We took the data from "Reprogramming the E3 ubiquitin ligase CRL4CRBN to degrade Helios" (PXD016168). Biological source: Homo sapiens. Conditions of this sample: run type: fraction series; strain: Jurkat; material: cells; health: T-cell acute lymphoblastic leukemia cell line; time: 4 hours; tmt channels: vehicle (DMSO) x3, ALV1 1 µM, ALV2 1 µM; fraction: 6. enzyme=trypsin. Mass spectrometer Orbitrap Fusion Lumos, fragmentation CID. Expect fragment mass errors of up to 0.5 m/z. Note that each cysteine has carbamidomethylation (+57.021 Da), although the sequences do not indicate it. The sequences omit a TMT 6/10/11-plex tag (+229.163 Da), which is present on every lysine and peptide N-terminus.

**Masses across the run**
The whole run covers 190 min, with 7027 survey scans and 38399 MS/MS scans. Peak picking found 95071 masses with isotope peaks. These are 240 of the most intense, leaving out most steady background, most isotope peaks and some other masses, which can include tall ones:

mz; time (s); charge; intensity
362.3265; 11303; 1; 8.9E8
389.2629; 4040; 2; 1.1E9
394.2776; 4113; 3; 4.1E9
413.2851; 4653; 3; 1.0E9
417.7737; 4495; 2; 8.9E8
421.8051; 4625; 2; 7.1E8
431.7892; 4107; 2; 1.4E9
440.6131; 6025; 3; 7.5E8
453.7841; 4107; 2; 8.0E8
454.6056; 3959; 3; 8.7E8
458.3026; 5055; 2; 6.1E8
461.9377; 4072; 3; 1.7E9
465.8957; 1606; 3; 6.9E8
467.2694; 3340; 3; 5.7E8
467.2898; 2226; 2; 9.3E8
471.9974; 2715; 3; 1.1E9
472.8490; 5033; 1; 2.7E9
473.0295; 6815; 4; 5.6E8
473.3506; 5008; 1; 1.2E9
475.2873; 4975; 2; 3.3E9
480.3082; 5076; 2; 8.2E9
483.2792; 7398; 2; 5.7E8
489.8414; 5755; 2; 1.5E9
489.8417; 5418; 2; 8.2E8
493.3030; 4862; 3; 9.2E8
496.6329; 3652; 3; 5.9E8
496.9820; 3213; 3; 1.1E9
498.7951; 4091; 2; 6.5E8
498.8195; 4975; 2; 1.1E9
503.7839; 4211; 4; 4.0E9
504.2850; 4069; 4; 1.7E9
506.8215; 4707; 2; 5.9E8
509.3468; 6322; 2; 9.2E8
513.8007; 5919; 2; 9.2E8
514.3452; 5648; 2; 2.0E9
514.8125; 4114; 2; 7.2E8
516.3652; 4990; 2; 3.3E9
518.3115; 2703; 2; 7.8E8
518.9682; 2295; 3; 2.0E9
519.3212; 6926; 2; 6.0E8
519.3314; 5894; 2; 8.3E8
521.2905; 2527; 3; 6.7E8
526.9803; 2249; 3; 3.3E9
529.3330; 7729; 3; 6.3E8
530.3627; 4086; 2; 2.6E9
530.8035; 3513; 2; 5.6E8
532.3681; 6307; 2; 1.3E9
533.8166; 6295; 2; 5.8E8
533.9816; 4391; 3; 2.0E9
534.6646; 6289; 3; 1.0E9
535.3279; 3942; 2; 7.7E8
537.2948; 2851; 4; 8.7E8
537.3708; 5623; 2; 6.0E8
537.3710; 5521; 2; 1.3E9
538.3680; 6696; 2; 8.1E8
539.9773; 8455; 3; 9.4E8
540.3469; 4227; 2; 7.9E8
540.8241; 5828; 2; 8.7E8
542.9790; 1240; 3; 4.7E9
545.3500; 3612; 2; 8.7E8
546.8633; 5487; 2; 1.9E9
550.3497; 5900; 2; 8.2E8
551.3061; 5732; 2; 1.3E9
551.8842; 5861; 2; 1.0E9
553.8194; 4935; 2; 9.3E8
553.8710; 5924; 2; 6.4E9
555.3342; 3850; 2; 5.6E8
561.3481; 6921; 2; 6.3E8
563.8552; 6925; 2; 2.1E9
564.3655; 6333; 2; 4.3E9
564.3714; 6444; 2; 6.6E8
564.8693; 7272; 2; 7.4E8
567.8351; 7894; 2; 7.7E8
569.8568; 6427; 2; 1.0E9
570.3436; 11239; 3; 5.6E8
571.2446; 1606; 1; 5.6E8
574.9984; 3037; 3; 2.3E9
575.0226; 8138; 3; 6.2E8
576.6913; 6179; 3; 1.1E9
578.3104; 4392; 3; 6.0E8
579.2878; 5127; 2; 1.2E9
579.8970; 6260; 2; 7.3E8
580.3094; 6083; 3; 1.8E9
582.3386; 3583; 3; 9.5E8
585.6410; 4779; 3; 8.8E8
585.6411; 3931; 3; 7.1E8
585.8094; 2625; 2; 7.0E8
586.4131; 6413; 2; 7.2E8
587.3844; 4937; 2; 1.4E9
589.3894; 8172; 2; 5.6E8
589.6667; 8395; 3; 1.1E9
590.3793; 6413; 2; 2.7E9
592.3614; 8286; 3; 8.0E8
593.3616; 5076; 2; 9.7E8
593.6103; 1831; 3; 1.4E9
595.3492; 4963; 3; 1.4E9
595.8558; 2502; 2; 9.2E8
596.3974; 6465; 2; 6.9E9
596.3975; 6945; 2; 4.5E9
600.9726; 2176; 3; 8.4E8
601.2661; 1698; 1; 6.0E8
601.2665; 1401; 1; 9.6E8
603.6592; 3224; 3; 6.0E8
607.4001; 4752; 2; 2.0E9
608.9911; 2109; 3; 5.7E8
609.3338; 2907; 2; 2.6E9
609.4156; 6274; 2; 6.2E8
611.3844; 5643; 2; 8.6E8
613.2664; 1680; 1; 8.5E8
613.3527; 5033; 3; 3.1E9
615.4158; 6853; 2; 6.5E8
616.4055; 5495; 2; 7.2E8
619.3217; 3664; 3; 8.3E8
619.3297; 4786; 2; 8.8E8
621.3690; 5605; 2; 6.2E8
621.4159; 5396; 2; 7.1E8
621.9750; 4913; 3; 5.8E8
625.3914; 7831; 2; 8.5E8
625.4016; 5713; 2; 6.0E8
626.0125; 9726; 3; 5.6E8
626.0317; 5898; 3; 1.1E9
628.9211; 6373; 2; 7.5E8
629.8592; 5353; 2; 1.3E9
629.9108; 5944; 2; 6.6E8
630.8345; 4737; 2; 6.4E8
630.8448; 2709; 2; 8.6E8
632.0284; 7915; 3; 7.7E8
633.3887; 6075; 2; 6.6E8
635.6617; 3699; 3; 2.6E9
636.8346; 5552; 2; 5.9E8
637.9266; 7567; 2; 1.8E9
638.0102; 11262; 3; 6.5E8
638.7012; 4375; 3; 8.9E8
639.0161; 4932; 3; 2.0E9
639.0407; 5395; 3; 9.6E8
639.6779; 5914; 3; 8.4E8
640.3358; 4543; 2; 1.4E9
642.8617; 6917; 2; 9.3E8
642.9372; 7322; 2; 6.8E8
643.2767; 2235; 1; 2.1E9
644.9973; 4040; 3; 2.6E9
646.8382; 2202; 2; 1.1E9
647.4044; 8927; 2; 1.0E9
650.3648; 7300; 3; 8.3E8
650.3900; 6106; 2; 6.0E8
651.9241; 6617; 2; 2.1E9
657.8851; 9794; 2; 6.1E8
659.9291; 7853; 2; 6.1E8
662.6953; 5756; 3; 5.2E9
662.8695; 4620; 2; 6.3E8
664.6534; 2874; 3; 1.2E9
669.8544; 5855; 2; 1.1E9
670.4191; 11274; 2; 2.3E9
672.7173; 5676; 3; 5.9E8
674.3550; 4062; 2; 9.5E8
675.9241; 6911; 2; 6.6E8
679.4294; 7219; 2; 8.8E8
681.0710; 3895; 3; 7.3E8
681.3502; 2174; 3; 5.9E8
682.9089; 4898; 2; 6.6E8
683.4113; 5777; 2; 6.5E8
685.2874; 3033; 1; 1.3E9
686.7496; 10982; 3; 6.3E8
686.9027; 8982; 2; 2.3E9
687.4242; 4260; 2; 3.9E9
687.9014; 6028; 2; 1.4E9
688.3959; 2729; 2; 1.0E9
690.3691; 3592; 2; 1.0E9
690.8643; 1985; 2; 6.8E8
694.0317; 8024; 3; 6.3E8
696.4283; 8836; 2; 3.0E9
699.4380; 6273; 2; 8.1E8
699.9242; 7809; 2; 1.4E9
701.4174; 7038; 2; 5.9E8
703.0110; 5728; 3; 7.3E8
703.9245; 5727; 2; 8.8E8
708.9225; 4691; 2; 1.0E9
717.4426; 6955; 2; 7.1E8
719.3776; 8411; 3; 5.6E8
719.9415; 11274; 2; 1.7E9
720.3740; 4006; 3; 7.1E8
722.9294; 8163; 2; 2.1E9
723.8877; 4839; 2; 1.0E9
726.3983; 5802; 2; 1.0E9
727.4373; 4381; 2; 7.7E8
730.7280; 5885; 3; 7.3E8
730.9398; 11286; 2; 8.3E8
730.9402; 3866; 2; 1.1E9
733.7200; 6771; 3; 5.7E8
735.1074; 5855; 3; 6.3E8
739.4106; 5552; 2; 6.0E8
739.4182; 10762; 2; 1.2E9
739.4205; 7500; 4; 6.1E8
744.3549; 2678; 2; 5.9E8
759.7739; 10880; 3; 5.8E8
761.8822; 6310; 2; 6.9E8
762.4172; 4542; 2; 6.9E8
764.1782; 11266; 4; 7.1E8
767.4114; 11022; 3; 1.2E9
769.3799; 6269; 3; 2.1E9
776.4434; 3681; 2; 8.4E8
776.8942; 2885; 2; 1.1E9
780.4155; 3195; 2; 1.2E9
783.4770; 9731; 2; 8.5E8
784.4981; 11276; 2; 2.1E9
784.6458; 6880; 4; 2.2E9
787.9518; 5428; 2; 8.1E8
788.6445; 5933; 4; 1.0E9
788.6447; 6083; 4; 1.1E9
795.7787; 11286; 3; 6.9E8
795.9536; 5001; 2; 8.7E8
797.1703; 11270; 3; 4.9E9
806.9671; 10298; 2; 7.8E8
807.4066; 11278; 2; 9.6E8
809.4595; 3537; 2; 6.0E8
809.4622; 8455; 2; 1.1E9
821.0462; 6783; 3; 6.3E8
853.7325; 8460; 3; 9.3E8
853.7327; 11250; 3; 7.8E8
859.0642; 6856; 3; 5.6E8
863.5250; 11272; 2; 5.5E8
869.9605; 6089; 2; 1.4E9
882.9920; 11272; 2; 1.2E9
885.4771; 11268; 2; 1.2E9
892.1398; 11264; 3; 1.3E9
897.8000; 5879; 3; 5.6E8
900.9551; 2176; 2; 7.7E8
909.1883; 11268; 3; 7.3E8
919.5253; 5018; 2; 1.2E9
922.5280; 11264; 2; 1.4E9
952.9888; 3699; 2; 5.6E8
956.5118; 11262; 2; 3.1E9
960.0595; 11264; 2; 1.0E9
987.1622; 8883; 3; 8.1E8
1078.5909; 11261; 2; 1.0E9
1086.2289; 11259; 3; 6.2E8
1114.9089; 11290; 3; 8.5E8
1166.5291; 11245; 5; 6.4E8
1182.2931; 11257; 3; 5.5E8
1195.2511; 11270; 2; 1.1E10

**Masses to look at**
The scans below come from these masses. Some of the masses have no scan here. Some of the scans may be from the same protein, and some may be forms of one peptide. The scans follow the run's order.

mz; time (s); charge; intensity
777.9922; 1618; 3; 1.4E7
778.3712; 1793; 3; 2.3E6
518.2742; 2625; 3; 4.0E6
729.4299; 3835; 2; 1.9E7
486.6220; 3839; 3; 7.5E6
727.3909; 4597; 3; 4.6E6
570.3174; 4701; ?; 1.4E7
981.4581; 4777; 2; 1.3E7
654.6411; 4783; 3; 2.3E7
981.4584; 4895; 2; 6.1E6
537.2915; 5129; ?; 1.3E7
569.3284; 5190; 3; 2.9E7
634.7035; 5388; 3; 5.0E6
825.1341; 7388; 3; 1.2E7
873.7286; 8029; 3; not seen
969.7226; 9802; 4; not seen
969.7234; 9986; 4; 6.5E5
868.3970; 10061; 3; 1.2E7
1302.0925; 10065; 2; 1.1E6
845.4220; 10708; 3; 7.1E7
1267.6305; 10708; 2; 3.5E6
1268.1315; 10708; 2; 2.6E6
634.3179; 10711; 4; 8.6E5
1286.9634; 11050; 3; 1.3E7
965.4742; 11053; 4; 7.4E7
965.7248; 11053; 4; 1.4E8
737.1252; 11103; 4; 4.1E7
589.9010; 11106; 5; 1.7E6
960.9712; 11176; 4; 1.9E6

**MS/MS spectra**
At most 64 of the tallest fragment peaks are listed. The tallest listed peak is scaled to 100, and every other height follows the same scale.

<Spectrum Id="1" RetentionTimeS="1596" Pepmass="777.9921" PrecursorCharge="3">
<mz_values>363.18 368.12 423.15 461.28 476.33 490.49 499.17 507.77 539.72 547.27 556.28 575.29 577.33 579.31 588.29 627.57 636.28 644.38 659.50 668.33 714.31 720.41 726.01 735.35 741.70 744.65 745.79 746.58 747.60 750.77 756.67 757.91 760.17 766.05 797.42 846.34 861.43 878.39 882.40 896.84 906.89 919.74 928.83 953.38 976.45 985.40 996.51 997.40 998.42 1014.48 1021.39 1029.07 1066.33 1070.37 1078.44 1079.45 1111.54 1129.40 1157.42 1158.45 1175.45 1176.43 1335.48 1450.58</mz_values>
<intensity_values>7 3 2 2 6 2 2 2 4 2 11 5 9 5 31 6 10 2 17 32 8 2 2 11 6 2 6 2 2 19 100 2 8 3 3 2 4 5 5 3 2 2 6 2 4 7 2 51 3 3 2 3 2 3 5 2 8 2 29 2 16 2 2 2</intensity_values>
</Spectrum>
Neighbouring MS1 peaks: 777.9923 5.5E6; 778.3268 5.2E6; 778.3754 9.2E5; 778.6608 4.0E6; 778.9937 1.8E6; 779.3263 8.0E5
Potential peptides:
* CANCFDCPGCM(+15.99)HTLSTR - very high
Peak annotations: 363.18 (y3+) | 476.33 (y4+) | 539.72 (y9++) | 547.27 (a3+) | 575.29 (b3+) | 577.33 (y5+) | 588.29 (y10++) | 659.50 (y11-H2O++) | 668.33 (y11++) | 714.31 (y6+) | 726.01 (y12++) | 735.35 (b4+) | 861.43 (y7+) | 878.39 (b12++) | 882.40 (b5+) | 928.83 (b13++) | 976.45 (b14-H2O++) | 985.40 (b14++) | 997.40 (b6+) | 998.42 (b6+ isotope) | 1021.39 (y8+) | 1029.07 (b15++) | 1070.37 (b16-H2O++) | 1078.44 (y9+) | 1079.45 (y9+ isotope) | 1157.42 (b7+) | 1158.45 (b7+ isotope) | 1175.45 (y10+) | 1176.43 (y10+ isotope) | 1335.48 (y11+) | 1450.58 (y12+)

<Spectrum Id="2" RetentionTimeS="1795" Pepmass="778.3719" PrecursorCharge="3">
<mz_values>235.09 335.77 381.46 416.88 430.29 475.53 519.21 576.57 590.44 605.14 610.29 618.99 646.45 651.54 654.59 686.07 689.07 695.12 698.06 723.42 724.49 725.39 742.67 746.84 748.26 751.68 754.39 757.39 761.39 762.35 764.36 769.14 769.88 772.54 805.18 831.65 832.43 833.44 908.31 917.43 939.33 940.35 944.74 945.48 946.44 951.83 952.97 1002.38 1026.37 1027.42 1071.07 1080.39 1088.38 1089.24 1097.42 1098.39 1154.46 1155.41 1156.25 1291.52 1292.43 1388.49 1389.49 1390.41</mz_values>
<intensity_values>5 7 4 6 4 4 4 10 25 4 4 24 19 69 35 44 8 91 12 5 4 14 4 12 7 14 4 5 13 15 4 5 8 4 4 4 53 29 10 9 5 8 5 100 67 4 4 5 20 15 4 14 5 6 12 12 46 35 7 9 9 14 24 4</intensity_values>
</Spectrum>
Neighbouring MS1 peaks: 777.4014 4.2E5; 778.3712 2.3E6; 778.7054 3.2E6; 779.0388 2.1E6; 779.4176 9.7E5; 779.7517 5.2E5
Potential peptides:
* TVGGCGALPHGASCPYSQER - very high
Peak annotations: 430.29 (b2+) | 519.21 (y4+) | 590.44 (b10++) | 618.99 (b11++) | 646.45 (y11++) | 654.59 (b12++) | 695.12 (y12++) | 698.06 (b13++) | 751.68 (y13++) | 761.39 (b6+) | 762.35 (y6-NH3+) | 832.43 (b7+) | 833.44 (b7+ isotope) | 908.31 (b16++) | 917.43 (a8+) | 939.33 (y7+) | 945.48 (b8+) | 946.44 (b8+ isotope) | 1002.38 (y19++) | 1026.37 (y8+) | 1027.42 (y8+ isotope) | 1071.07 (b19-H2O++) | 1080.39 (y9-NH3+ or b19++) | 1097.42 (y9+) | 1154.46 (y10+) | 1155.41 (y10+ isotope) | 1291.52 (y11+) | 1388.49 (y12+)

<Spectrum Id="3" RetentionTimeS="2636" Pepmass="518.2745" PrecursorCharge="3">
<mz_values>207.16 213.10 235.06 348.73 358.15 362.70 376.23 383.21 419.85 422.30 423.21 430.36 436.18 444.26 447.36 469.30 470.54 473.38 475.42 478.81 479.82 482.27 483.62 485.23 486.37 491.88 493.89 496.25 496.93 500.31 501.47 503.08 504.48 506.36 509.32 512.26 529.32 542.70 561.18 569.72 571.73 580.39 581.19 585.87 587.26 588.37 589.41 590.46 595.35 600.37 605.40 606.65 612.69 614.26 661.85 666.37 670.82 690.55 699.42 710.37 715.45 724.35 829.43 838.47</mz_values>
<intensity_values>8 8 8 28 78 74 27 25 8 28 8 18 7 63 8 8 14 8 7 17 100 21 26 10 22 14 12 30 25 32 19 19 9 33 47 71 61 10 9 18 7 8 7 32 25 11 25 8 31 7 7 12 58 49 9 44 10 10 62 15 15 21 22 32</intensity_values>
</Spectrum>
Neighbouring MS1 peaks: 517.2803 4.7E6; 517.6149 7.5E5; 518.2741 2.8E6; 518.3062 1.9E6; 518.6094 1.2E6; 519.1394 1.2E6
Potential peptides:
* NQDHYAVLGLGH - very high
Peak annotations: 213.10 (y2+) | 362.70 (b4++) | 383.21 (y4+) | 444.26 (a2+) | 479.82 (b6++) | 496.25 (y5+) | 512.26 (p-H2O+++) | 529.32 (b7++) | 585.87 (b8++) | 587.26 (b3+) | 588.37 (b3+ isotope) | 595.35 (y6+) | 614.26 (b9++) | 661.85 (b10-H2O++) | 666.37 (y7+) | 670.82 (b10++) | 690.55 (b11-H2O++) | 699.42 (b11++) | 724.35 (b4+) | 829.43 (y8+)

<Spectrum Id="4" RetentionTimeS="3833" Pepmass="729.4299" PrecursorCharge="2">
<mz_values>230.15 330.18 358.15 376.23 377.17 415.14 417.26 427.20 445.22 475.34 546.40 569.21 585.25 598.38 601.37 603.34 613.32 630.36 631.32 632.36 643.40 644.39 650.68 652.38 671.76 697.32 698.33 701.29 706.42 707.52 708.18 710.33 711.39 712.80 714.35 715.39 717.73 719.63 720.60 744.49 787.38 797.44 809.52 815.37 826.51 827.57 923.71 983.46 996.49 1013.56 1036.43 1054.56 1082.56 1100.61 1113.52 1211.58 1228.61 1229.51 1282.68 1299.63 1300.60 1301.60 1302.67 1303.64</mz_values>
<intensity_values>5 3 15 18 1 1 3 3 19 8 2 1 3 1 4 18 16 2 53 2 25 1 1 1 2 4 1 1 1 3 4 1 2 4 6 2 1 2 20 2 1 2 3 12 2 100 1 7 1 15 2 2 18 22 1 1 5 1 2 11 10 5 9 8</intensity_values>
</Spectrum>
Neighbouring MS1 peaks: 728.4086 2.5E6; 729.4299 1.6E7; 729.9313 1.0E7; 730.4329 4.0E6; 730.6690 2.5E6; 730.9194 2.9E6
Potential peptides:
* QSWPSPAVK - very high
Peak annotations: 330.18 (a1+) | 358.15 (b1+) | 376.23 (y1+) | 377.17 (y1+ isotope) | 417.26 (a2+) | 427.20 (b2-H2O+) | 445.22 (b2+) | 475.34 (y2+) | 546.40 (y3+) | 603.34 (a3+) | 613.32 (b3-H2O+) | 631.32 (b3+) | 632.36 (b3+ isotope) | 643.40 (y4+) | 644.39 (y4+ isotope) | 711.39 (b4-NH3+) | 720.60 (p-H2O++) | 809.52 (y6-H2O+) | 815.37 (b5+) | 827.57 (y6+) | 983.46 (b7+) | 1013.56 (y7+) | 1054.56 (a8+) | 1082.56 (b8+) | 1100.61 (y8+)

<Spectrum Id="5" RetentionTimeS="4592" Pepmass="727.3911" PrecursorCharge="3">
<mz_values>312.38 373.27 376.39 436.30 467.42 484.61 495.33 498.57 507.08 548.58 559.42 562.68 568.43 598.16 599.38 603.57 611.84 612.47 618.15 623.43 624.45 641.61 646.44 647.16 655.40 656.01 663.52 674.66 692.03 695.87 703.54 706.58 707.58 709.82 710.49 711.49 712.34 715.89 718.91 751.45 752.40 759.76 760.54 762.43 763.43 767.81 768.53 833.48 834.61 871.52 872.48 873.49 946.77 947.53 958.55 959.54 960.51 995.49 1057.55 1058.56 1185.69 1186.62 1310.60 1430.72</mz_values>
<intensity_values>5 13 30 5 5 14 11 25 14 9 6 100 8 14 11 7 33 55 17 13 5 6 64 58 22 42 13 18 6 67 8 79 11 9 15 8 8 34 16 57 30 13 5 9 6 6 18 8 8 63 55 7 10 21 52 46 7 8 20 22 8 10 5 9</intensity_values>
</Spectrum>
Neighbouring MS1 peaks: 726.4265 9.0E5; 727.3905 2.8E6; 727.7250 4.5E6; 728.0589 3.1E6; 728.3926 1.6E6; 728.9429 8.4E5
Potential peptides:
* QHQQPFQVSPQPFLNR - very high
Peak annotations: 312.38 (b3++) | 376.39 (b4++) | 436.30 (y7++) | 467.42 (a2+) | 495.33 (b2+) | 498.57 (b6++) | 562.68 (b7++) | 611.84 (b8++) | 623.43 (b3+) | 624.45 (b3+ isotope) | 646.44 (y5+) | 655.40 (b9++) | 706.58 (y12-H2O++) | 751.45 (b4+) | 752.40 (b4+ isotope) | 767.81 (b11++) | 871.52 (y7+) | 946.77 (b14++) | 958.55 (y8+) | 995.49 (b6+) | 1057.55 (y9+) | 1185.69 (y10+)

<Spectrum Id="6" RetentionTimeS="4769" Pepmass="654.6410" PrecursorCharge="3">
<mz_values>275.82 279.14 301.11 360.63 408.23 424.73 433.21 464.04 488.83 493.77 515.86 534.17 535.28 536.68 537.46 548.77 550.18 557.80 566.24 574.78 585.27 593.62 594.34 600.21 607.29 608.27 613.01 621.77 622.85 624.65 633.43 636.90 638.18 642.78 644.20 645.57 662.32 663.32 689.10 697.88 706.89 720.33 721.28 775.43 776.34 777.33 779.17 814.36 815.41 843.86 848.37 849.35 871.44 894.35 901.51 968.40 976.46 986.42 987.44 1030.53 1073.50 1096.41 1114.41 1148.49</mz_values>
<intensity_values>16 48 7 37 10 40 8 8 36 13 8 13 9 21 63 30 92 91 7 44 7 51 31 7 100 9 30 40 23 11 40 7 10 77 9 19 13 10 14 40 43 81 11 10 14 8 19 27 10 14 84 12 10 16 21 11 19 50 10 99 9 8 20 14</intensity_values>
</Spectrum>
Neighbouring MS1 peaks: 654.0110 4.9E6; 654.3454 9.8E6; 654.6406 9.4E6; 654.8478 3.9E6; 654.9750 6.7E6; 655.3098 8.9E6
Potential peptides:
* DDFLQQN(+0.98)GYTPYDR - very high
Peak annotations: 275.82 (y4++) | 493.77 (y8++) | 537.46 (b7-H2O++) | 550.18 (y4+) | 557.80 (y9++) | 574.78 (b8++) | 607.29 (b3+) | 608.27 (b3+ isotope) | 621.77 (y10++) | 697.88 (b10-H2O++) | 706.89 (b10++) | 720.33 (b4+) | 721.28 (b4+ isotope) | 814.36 (y6+) | 815.41 (y6+ isotope) | 848.37 (b5+) | 849.35 (b5+ isotope) | 871.44 (y7+) | 894.35 (b13++) | 968.40 (y8-H2O+) | 976.46 (b6+) | 986.42 (y8+) | 987.44 (y8+ isotope) | 1073.50 (b7-H2O+) | 1096.41 (y9-H2O+) | 1114.41 (y9+) | 1148.49 (b8+)

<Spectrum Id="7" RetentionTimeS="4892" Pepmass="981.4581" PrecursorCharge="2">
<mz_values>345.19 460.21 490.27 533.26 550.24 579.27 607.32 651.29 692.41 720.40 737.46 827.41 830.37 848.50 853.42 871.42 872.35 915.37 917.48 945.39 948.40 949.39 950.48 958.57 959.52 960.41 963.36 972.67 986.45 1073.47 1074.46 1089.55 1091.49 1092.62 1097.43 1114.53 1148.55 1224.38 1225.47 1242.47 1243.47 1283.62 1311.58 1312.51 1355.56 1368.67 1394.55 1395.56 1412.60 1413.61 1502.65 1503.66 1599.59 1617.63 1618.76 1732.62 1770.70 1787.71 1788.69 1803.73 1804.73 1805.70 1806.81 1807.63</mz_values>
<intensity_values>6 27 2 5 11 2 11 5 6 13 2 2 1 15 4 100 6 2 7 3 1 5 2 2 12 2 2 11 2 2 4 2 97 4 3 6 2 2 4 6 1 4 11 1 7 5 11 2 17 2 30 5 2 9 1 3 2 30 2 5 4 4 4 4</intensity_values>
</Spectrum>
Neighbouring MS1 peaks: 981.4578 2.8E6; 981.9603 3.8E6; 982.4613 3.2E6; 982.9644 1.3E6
The same neutral mass as scan 6, at another charge, but 2 min later. Recurring here: that scan's b3+, b4+, b5+, b8+, y4+, y7+, y8+ and y9+.
Potential peptides:
* DDFLQQN(+0.98)GYTPYDR - very high
Peak annotations: 345.19 (b1+) | 460.21 (b2+) | 533.26 (y4-NH3+) | 550.24 (y4+) | 579.27 (a3+) | 607.32 (b3+) | 651.29 (y5+) | 692.41 (a4+) | 720.40 (b4+) | 830.37 (b5-H2O+) | 848.50 (b5+) | 853.42 (y7-H2O+) | 871.42 (y7+) | 872.35 (y7+ isotope) | 959.52 (b6-NH3+) | 960.41 (b6-NH3+ isotope) | 972.67 (p-H2O++) | 986.45 (y8+) | 1073.47 (b7-H2O+) | 1074.46 (b7-NH3+) | 1091.49 (b7+) | 1092.62 (b7+ isotope) | 1097.43 (y9-NH3+) | 1114.53 (y9+) | 1148.55 (b8+) | 1225.47 (y10-NH3+) | 1242.47 (y10+) | 1243.47 (y10+ isotope) | 1283.62 (a9+) | 1311.58 (b9+) | 1312.51 (b9+ isotope) | 1355.56 (y11+) | 1394.55 (b10-H2O+) | 1412.60 (b10+) | 1413.61 (b10+ isotope) | 1502.65 (y12+) | 1503.66 (y12+ isotope) | 1617.63 (y13+) | 1618.76 (y13+ isotope) | 1770.70 (b13-NH3+) | 1787.71 (b13+) | 1788.69 (b13+ isotope)

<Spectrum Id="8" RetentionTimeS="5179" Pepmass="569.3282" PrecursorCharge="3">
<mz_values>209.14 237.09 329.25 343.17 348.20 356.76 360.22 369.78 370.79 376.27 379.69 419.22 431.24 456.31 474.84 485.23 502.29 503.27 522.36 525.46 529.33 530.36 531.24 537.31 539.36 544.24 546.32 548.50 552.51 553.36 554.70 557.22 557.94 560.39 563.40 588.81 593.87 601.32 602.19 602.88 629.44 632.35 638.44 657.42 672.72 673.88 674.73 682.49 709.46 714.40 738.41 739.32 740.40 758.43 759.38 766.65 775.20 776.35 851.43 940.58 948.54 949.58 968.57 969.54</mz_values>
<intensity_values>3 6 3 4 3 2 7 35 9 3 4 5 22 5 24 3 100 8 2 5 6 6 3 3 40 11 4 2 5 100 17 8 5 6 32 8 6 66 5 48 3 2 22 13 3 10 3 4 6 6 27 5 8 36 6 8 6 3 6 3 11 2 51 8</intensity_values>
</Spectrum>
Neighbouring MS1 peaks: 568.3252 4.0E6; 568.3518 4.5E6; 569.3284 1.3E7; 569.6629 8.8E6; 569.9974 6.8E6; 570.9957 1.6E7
Potential peptides:
* LWQTPLHVAAANR - very high
Peak annotations: 360.22 (y3+) | 369.78 (y7++) | 431.24 (y4+) | 474.84 (y9++) | 502.29 (y5+) | 503.27 (y5+ isotope) | 525.46 (y10++) | 529.33 (b2+) | 544.24 (b7-H2O++) | 553.36 (b7++) | 563.40 (p-H2O+++) | 601.32 (y6+) | 602.19 (y6+ isotope) | 602.88 (b8++) | 638.44 (b9++) | 657.42 (b3+) | 682.49 (y12++) | 709.46 (b11++) | 738.41 (y7+) | 739.32 (y7+ isotope) | 740.40 (b4-H2O+) | 758.43 (b4+) | 759.38 (b4+ isotope) | 851.43 (y8+) | 948.54 (y9+) | 949.58 (y9+ isotope) | 968.57 (b6+) | 969.54 (b6+ isotope)

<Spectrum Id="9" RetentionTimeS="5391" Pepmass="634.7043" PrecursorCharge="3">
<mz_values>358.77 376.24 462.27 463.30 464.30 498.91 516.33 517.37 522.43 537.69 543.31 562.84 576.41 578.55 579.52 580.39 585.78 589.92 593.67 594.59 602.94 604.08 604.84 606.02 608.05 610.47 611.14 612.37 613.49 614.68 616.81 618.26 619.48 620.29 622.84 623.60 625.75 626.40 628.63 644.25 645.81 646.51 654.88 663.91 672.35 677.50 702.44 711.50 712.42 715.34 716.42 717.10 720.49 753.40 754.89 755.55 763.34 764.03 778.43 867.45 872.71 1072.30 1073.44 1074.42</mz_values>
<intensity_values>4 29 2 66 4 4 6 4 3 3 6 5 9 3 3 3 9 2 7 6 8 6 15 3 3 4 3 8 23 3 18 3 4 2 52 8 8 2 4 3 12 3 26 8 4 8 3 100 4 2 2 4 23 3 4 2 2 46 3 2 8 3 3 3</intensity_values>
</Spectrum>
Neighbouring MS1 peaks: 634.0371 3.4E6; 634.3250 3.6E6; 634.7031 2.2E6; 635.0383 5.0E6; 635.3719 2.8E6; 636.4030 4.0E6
Potential peptides:
* AEIPLNEQTTLSK - very high
Peak annotations: 376.24 (y1+) | 463.30 (y2+) | 464.30 (y2+ isotope) | 543.31 (b3+) | 562.84 (b8++) | 576.41 (y3+) | 612.37 (a4+) | 613.49 (b9++) | 622.84 (y9-H2O++) | 654.88 (b10-H2O++) | 677.50 (y4+) | 711.50 (b11-H2O++) | 720.49 (b11++) | 753.40 (b5+) | 764.03 (b12++) | 778.43 (y5+) | 867.45 (b6+)

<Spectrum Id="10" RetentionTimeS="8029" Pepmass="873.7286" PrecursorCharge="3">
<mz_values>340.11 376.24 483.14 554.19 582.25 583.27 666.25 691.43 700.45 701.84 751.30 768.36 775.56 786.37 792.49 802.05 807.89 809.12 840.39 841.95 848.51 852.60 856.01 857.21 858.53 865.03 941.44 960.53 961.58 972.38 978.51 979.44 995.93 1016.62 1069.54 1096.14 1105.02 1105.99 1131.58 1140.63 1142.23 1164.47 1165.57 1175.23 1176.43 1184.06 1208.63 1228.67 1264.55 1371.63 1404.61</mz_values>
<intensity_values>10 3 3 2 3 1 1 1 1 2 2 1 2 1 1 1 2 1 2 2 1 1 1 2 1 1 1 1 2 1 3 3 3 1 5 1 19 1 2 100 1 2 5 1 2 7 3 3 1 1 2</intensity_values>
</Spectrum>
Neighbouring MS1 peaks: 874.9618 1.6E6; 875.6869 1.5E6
Potential peptides:
* CFGFVTYSNVEEADAAM(+15.99)AASPH - high
Peak annotations: 340.11 (y3+) | 840.39 (b5+) | 995.93 (b16++) | 1069.54 (b17++) | 1105.02 (b18++) | 1140.63 (b19++) | 1184.06 (b20++) | 1404.61 (b10+)

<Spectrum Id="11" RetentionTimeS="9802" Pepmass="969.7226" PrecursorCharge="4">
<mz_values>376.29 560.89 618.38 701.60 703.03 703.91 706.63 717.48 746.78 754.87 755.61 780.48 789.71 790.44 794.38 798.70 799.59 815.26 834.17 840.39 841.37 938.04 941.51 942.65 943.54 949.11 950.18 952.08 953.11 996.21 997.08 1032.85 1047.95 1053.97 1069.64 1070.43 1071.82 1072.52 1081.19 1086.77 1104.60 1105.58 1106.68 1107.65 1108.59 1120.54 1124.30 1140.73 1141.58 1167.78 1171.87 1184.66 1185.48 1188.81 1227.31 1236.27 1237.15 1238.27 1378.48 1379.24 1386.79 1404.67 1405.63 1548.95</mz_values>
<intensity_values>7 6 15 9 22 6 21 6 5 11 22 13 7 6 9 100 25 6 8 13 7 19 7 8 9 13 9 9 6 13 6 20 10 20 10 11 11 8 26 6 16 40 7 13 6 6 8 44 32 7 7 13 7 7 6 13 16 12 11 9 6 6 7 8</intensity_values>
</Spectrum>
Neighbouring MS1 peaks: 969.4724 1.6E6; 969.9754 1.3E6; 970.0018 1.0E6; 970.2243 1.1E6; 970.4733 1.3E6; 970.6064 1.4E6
Potential peptides:
* CFGFVTYSNVEEADAAM(+15.99)AASPHAVDGNTVELK picked at isotope +1 - low
* CFGFVTYSN(+0.98)VEEADAAM(+15.99)AASPHAVDGNTVELK - very low
* CFGFVTYSNVEEADAAM(+15.99)AASPHAVDGN(+0.98)TVELK - very low
Peak annotations (top candidate): 376.29 (y1+) | 618.38 (y3+) | 703.03 (b10++) | 706.63 (y11++) | 717.48 (y4+) | 754.87 (y12++) | 798.70 (y13++) | 834.17 (y14++) | 840.39 (b5+) | 841.37 (b5+ isotope) | 941.51 (b6+) | 996.21 (b16++) | 1069.64 (b17++) | 1071.82 (y19++) | 1104.60 (y8+ or b7+) | 1140.73 (b19++) | 1171.87 (y21++) | 1227.31 (y22-H2O++) | 1236.27 (y22++) | 1404.67 (b10+)

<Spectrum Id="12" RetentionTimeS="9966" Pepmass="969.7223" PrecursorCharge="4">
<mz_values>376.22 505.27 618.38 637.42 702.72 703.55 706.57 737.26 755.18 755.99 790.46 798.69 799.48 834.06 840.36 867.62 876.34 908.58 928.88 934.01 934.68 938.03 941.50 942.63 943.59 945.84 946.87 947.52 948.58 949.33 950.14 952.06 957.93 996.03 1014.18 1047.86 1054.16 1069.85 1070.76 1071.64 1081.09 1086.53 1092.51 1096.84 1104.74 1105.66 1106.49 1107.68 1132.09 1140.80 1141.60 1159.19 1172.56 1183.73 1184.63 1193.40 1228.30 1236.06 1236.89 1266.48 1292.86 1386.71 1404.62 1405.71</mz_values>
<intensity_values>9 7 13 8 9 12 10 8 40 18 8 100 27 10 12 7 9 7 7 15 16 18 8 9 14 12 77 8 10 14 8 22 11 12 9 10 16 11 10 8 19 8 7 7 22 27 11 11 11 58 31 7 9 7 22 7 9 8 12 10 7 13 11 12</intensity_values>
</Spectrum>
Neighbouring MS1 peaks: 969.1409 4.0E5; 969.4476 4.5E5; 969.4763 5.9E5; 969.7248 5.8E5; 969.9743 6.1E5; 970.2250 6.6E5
Potential peptides:
* CFGFVTYSNVEEADAAM(+15.99)AASPHAVDGNTVELK picked at isotope +1 - low
* CFGFVTYSN(+0.98)VEEADAAM(+15.99)AASPHAVDGNTVELK - very low
Peak annotations (top candidate): 376.22 (y1+) | 618.38 (y3+) | 706.57 (y11++) | 755.18 (y12++) | 798.69 (y13++) | 834.06 (y14++) | 840.36 (b5+) | 867.62 (b13++) | 941.50 (b6+) | 996.03 (b16++) | 1014.18 (y18++) | 1069.85 (b17++) | 1086.53 (b7-H2O+ or y8-H2O+) | 1104.74 (y8+) | 1140.80 (b19++) | 1236.06 (y22++) | 1404.62 (b10+) | 1405.71 (b10+ isotope)

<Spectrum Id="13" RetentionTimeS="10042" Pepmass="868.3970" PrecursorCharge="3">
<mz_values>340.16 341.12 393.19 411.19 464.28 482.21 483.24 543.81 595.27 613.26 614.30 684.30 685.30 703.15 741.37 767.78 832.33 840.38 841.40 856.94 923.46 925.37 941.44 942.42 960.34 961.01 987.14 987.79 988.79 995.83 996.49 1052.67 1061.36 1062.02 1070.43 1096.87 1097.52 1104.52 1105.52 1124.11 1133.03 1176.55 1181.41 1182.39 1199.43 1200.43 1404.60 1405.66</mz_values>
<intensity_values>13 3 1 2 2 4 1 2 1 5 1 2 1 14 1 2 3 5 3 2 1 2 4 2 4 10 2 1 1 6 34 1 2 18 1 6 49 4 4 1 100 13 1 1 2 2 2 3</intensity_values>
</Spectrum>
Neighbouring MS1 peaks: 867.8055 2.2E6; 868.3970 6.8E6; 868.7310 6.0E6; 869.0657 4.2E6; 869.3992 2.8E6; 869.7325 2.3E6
Compared with scan 10, the neutral mass is about 15.99 Da lighter. Shared peaks include that scan's b5+, b10+ and y3+. Moved by the same mass, divided by the ion's charge: that scan's b17++ to 1061.36, b18++ to 1096.87.
Potential peptides:
* CFGFVTYSNVEEADAAMAASPH - very high
Peak annotations: 340.16 (y3+) | 411.19 (y4+) | 482.21 (y5+) | 483.24 (y5+ isotope) | 613.26 (y6+) | 614.30 (y6+ isotope) | 684.30 (y7+) | 703.15 (b10++) | 741.37 (b4+) | 840.38 (b5+) | 841.40 (b5+ isotope) | 960.34 (b15++) | 1061.36 (b17++) | 1070.43 (y11+) | 1096.87 (b18++) | 1104.52 (b7+) | 1199.43 (y12+) | 1200.43 (y12+ isotope) | 1404.60 (b10+)

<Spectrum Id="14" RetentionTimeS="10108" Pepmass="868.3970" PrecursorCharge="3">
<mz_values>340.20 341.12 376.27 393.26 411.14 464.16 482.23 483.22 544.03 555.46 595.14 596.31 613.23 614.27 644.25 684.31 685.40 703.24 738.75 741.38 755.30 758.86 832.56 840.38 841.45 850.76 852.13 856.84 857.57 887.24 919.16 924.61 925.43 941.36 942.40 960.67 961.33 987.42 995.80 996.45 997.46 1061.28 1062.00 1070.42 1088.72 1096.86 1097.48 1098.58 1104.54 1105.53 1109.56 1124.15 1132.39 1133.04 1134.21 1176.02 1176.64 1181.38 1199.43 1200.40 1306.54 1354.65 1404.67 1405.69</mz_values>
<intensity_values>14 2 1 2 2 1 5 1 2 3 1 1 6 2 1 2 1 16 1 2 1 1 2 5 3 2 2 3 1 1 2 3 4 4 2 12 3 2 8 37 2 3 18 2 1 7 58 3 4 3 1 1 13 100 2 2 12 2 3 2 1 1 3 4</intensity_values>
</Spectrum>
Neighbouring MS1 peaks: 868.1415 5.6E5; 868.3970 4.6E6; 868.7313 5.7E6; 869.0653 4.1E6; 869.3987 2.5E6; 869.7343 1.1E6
Same precursor as scan 13. Recurring here: that scan's b15++, y3+, y4+, y5+, y6+, y7+, y11+ and y12+.
Potential peptides:
* CFGFVTYSNVEEADAAMAASPH - very high
Peak annotations: 340.20 (y3+) | 411.14 (y4+) | 482.23 (y5+) | 483.22 (y5+ isotope) | 613.23 (y6+) | 614.27 (y6+ isotope) | 684.31 (y7+) | 685.40 (y7+ isotope) | 703.24 (b10++) | 840.38 (b5+) | 841.45 (b5+ isotope) | 960.67 (b15++) | 996.45 (b16++) | 1070.42 (y11+) | 1097.48 (b18++) | 1104.54 (b7+) | 1105.53 (b7+ isotope) | 1132.39 (b19++) | 1176.02 (b20++) | 1199.43 (y12+) | 1200.40 (y12+ isotope) | 1404.67 (b10+)

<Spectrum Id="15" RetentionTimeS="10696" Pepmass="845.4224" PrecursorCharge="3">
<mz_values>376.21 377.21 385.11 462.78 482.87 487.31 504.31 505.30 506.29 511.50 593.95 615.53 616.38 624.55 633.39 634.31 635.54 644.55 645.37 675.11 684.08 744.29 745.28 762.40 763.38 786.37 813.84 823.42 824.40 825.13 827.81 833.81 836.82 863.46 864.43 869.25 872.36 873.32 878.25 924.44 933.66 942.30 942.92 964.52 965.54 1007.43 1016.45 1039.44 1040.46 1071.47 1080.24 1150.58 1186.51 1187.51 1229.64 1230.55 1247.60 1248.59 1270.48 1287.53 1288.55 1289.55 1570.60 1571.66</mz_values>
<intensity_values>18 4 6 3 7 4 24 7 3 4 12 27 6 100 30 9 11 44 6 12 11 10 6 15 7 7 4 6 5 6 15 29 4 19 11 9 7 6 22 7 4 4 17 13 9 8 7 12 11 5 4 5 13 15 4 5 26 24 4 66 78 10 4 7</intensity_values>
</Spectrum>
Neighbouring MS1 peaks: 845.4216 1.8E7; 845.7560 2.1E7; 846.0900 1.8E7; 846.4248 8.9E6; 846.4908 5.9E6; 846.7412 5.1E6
Potential peptides:
* FEGPYTDFTPWTTEEQK - very high
Peak annotations: 376.21 (y1+) | 377.21 (b1+) | 482.87 (y6++) | 487.31 (y2-NH3+) | 504.31 (y2+) | 505.30 (y2+ isotope) | 506.29 (b2+) | 593.95 (b8++) | 615.53 (y8-H2O++) | 624.55 (y8++) | 633.39 (y3+) | 634.31 (y3+ isotope) | 635.54 (b9-H2O++) | 644.55 (b9++) | 675.11 (y9++) | 684.08 (b10-H2O++) | 744.29 (y4-H2O+) | 745.28 (y4-H2O+ isotope) | 762.40 (y4+) | 763.38 (y4+ isotope) | 823.42 (b5+) | 863.46 (y5+) | 864.43 (y5+ isotope) | 924.44 (b6+) | 942.92 (b14-H2O++ or b14-NH3++) | 964.52 (y6+) | 965.54 (y6+ isotope) | 1039.44 (b7+) | 1150.58 (y7+) | 1186.51 (b8+) | 1229.64 (y8-H2O+) | 1230.55 (y8-NH3+) | 1247.60 (y8+) | 1248.59 (y8+ isotope) | 1287.53 (b9+) | 1570.60 (b11+)

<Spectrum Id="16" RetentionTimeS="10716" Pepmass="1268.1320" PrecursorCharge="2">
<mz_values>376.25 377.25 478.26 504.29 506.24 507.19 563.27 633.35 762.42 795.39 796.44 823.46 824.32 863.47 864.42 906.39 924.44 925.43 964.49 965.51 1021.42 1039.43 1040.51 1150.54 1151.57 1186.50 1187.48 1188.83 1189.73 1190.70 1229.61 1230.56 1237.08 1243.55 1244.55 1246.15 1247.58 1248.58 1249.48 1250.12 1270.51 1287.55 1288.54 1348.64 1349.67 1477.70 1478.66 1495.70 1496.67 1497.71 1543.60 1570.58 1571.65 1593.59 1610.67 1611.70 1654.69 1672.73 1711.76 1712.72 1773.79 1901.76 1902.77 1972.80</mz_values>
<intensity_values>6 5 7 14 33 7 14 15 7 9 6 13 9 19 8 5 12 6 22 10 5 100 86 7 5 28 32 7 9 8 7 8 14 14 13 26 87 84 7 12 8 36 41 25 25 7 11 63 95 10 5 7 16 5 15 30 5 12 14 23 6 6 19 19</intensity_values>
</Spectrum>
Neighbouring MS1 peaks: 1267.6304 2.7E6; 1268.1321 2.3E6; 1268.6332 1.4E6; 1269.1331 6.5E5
Potential peptides:
* FEGPYTDFTPWTTEEQK picked at isotope +1 - very high
Peak annotations: 376.25 (y1+) | 478.26 (a2+) | 504.29 (y2+) | 506.24 (b2+) | 507.19 (b2+ isotope) | 563.27 (b3+) | 633.35 (y3+) | 762.42 (y4+) | 795.39 (a5+) | 823.46 (b5+) | 824.32 (b5+ isotope) | 863.47 (y5+) | 864.42 (y5+ isotope) | 906.39 (b6-H2O+) | 924.44 (b6+) | 925.43 (b6+ isotope) | 964.49 (y6+) | 965.51 (y6+ isotope) | 1021.42 (b7-H2O+) | 1039.43 (b7+) | 1150.54 (y7+) | 1151.57 (y7+ isotope) | 1186.50 (b8+) | 1229.61 (y8-H2O+) | 1230.56 (y8-NH3+) | 1247.58 (y8+) | 1248.58 (y8+ isotope) | 1270.51 (b9-NH3+) | 1287.55 (b9+) | 1348.64 (y9+) | 1349.67 (y9+ isotope) | 1477.70 (y10-H2O+) | 1478.66 (y10-NH3+) | 1495.70 (y10+) | 1570.58 (b11+) | 1593.59 (y11-NH3+) | 1610.67 (y11+) | 1654.69 (b12-NH3+) | 1711.76 (y12+) | 1901.76 (b14+)

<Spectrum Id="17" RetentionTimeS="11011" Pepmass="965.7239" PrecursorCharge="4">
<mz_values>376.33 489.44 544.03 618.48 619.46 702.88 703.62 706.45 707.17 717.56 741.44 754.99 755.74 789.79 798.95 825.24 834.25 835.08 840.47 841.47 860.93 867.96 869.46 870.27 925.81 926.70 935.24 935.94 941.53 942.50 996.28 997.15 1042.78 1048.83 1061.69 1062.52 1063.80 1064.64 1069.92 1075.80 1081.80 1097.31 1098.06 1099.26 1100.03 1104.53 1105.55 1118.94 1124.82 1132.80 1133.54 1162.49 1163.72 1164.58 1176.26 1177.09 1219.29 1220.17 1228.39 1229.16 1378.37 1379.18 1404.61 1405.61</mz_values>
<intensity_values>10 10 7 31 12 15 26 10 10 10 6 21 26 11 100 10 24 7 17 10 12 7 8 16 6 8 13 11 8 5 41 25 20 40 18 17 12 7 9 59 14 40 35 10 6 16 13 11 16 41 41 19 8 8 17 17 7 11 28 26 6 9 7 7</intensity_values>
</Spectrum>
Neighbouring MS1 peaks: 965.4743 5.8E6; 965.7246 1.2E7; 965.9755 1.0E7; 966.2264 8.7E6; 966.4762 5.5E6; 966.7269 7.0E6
Potential peptides:
* CFGFVTYSNVEEADAAMAASPHAVDGNTVELK picked at isotope +1 - moderate
* CFGFVTYSN(+0.98)VEEADAAMAASPHAVDGNTVELK - very low
The extra dalton could be deamidation or an isotope peak.
Peak annotations (top candidate): 376.33 (y1+) | 489.44 (y2+) | 618.48 (y3+) | 619.46 (y3+ isotope) | 706.45 (y11++) | 717.56 (y4+) | 741.44 (b4+) | 754.99 (y12++) | 840.47 (b5+) | 841.47 (b5+ isotope) | 869.46 (y15++) | 935.24 (y16++) | 941.53 (b6+) | 942.50 (b6+ isotope) | 996.28 (b16++) | 1061.69 (b17++) | 1063.80 (y19++) | 1097.31 (b18++) | 1104.53 (y8+ or b7+) | 1132.80 (b19++) | 1176.26 (b20++) | 1219.29 (y22-H2O++) | 1228.39 (y22++) | 1404.61 (b10+) | 1405.61 (b10+ isotope)

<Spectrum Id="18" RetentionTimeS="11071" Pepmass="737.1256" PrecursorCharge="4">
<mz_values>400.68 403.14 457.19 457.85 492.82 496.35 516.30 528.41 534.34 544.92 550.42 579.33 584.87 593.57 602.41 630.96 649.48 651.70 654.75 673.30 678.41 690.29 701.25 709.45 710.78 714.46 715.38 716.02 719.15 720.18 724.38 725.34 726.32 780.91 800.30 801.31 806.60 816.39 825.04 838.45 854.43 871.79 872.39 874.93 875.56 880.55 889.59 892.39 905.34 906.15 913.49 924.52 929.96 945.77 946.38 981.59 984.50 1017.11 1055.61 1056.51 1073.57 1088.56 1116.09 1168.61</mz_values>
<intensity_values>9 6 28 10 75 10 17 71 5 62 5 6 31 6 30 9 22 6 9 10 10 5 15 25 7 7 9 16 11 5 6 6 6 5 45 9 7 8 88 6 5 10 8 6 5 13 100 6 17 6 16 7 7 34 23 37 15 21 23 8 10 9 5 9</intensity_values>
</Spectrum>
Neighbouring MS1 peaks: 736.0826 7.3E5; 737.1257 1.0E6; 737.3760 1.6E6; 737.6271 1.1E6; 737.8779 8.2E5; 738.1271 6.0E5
Potential peptides:
* LDQDVLAALECADVDPHQFPAVHR - very high
Peak annotations: 492.82 (b7++) | 496.35 (y8++) | 528.41 (b8++) | 544.92 (y9++) | 579.33 (y5+) | 584.87 (b9++) | 602.41 (y10++) | 654.75 (y17+++) | 673.30 (a4+) | 678.41 (y18+++) | 701.25 (b4+) | 709.45 (y12++) | 726.32 (y6+) | 800.30 (b5+) | 801.31 (b5+ isotope) | 825.04 (y14++) | 854.43 (y7+) | 871.79 (b14++) | 880.55 (y15-H2O++) | 889.59 (y15++) | 913.49 (b6+) | 945.77 (y16++) | 981.59 (y17++) | 984.50 (b7+) | 1017.11 (y18++) | 1055.61 (b8+) | 1056.51 (b8+ isotope) | 1073.57 (y19++) | 1088.56 (y9+) | 1168.61 (b9+)

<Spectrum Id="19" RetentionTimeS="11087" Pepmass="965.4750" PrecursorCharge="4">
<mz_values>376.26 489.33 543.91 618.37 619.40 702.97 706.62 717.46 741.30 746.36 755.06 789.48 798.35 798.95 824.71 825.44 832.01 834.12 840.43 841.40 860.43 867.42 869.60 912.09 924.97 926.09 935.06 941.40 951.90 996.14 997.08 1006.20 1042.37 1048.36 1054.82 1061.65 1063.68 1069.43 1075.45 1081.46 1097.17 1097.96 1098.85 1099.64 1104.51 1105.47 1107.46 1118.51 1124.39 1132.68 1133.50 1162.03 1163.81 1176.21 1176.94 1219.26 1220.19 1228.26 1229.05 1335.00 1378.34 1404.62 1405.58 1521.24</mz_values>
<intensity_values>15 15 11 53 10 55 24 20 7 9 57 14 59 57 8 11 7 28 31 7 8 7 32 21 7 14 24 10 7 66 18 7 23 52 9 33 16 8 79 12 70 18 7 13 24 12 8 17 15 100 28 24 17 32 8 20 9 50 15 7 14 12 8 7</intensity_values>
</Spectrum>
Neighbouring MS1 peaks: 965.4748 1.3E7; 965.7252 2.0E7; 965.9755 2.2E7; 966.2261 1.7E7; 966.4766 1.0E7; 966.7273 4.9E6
Against scan 13, the neutral mass is about 1255.70 Da heavier. The peaks in common include that scan's b4+, b5+, b10+, b10++, b17++ and b18++.
Potential peptides:
* CFGFVTYSNVEEADAAMAASPHAVDGNTVELK - very high
Peak annotations: 376.26 (y1+) | 489.33 (y2+) | 618.37 (y3+) | 619.40 (y3+ isotope) | 702.97 (b10++) | 706.62 (y11++) | 717.46 (y4+) | 741.30 (b4+) | 755.06 (y12++) | 798.35 (y13++) | 832.01 (b12++) | 834.12 (y14++) | 840.43 (b5+) | 841.40 (b5+ isotope) | 867.42 (b13++) | 869.60 (y15++) | 924.97 (b14++) | 926.09 (y16-H2O++) | 935.06 (y16++) | 941.40 (b6+) | 996.14 (b16++) | 1006.20 (y18++) | 1061.65 (b17++) | 1063.68 (y19++) | 1097.17 (b18++) | 1104.51 (b7+ or y8+) | 1132.68 (b19++) | 1163.81 (y21++) | 1176.21 (b20++) | 1219.26 (y22-H2O++) | 1228.26 (y22++) | 1335.00 (y24++) | 1378.34 (y25++ or b24++) | 1404.62 (b10+) | 1405.58 (b10+ isotope) | 1521.24 (b27++)

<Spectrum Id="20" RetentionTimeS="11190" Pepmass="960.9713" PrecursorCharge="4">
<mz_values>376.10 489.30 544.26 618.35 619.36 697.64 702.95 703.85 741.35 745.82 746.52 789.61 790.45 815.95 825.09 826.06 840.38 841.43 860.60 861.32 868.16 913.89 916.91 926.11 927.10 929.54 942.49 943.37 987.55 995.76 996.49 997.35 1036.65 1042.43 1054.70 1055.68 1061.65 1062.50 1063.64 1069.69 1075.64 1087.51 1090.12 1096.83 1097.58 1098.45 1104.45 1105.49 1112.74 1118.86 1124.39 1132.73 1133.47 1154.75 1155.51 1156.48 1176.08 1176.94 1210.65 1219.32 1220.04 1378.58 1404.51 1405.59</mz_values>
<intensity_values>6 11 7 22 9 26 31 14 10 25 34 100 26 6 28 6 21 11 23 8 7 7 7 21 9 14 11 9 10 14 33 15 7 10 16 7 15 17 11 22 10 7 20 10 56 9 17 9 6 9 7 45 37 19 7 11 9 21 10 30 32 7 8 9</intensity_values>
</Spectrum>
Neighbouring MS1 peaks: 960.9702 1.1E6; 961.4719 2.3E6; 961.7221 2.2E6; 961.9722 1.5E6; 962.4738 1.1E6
Potential peptides:
* CFGFVTYSNVEEADAAMAASPHAVD(-18.01)GNTVELK - low
* CFGFVTYSNVEEADAAMAASPHAVDGNT(-18.01)VELK - very low
The peaks do not settle the modification site.
Peak annotations (top candidate): 376.10 (y1+) | 489.30 (y2+) | 618.35 (y3+) | 619.36 (y3+ isotope) | 697.64 (y11++ or y19-H2O+++) | 702.95 (b10++) | 741.35 (b4+) | 789.61 (y13++) | 825.09 (y14++) | 840.38 (b5+) | 841.43 (b5+ isotope) | 860.60 (y15++) | 916.91 (y16-H2O++) | 926.11 (y16++) | 1054.70 (y19++) | 1061.65 (b17++) | 1090.12 (y20++) | 1104.45 (b7+) | 1105.49 (b7+ isotope) | 1132.73 (b19++) | 1154.75 (y21++) | 1176.08 (b20++) | 1219.32 (y22++) | 1378.58 (b24++) | 1404.51 (b10+) | 1405.59 (b10+ isotope)

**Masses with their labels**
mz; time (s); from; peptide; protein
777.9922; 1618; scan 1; CANCFDCPGCM(+15.99)HTLSTR; DCTN4
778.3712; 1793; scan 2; TVGGCGALPHGASCPYSQER; ANKRD52
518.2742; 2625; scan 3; NQDHYAVLGLGH; DNAJC2
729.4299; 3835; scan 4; QSWPSPAVK; ANKLE2
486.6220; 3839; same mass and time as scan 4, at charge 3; QSWPSPAVK; ANKLE2
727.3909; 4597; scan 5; QHQQPFQVSPQPFLNR; ASXL2
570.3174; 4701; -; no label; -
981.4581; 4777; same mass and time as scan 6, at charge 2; DDFLQQN(+0.98)GYTPYDR; ATP6V1A
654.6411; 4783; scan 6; DDFLQQN(+0.98)GYTPYDR; ATP6V1A
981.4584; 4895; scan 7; DDFLQQN(+0.98)GYTPYDR; ATP6V1A
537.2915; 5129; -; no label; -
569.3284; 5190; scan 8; LWQTPLHVAAANR; ANKRD52
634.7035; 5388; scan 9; AEIPLNEQTTLSK; ASXL2
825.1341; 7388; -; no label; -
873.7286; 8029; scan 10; CFGFVTYSNVEEADAAM(+15.99)AASPH; HNRNPA0
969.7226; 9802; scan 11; CFGFVTYSNVEEADAAM(+15.99)AASPHAVDGNTVELK picked at isotope +1 (uncertain); HNRNPA0, if the peptide is right
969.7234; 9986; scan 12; CFGFVTYSNVEEADAAM(+15.99)AASPHAVDGNTVELK picked at isotope +1 (uncertain); HNRNPA0, if the peptide is right
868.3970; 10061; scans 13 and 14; CFGFVTYSNVEEADAAMAASPH; HNRNPA0
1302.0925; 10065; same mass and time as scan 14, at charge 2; CFGFVTYSNVEEADAAMAASPH; HNRNPA0
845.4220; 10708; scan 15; FEGPYTDFTPWTTEEQK; DNAJC2
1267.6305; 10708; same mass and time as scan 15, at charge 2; FEGPYTDFTPWTTEEQK; DNAJC2
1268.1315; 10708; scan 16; FEGPYTDFTPWTTEEQK picked at isotope +1; DNAJC2
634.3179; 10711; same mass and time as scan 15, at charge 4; FEGPYTDFTPWTTEEQK; DNAJC2
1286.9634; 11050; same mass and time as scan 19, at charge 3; CFGFVTYSNVEEADAAMAASPHAVDGNTVELK; HNRNPA0
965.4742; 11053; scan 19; CFGFVTYSNVEEADAAMAASPHAVDGNTVELK; HNRNPA0
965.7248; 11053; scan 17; CFGFVTYSNVEEADAAMAASPHAVDGNTVELK picked at isotope +1 (uncertain); HNRNPA0
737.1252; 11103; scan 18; LDQDVLAALECADVDPHQFPAVHR; ANKLE2
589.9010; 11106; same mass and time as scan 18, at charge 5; LDQDVLAALECADVDPHQFPAVHR; ANKLE2
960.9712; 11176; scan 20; CFGFVTYSNVEEADAAMAASPHAVD(-18.01)GNTVELK (only a guess); HNRNPA0, if the peptide is right

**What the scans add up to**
- Scans 2 and 8: 2 peptides of Serine/threonine-protein phosphatase 6 regulatory ankyrin repeat subunit C (ANKRD52, Q8NB46). These scans cover residues 106-118 and 1045-1064 of its 1076 residues.
- Scans 3, 15 and 16: 2 peptides of DnaJ homolog subfamily C member 2 (DNAJC2, Q99543). These scans cover residues 86-97 and 544-560 of its 621 residues.
- Scans 4 and 18: 2 peptides of Ankyrin repeat and LEM domain-containing protein 2 (ANKLE2, Q86XL3). These scans cover residues 834-857 and 871-879 of its 938 residues.
- Scans 5 and 9: 2 peptides of Putative Polycomb group protein ASXL2 (ASXL2, Q76L83). These scans cover residues 592-607 and 1233-1245 of its 1435 residues.
- Scans 10, 13, 14, 17 and 19: 2 peptides of Heterogeneous nuclear ribonucleoprotein A0 (HNRNPA0, Q13151). These scans cover residues 49-80 of its 305 residues. Scans 11, 12 and 20 may belong here too.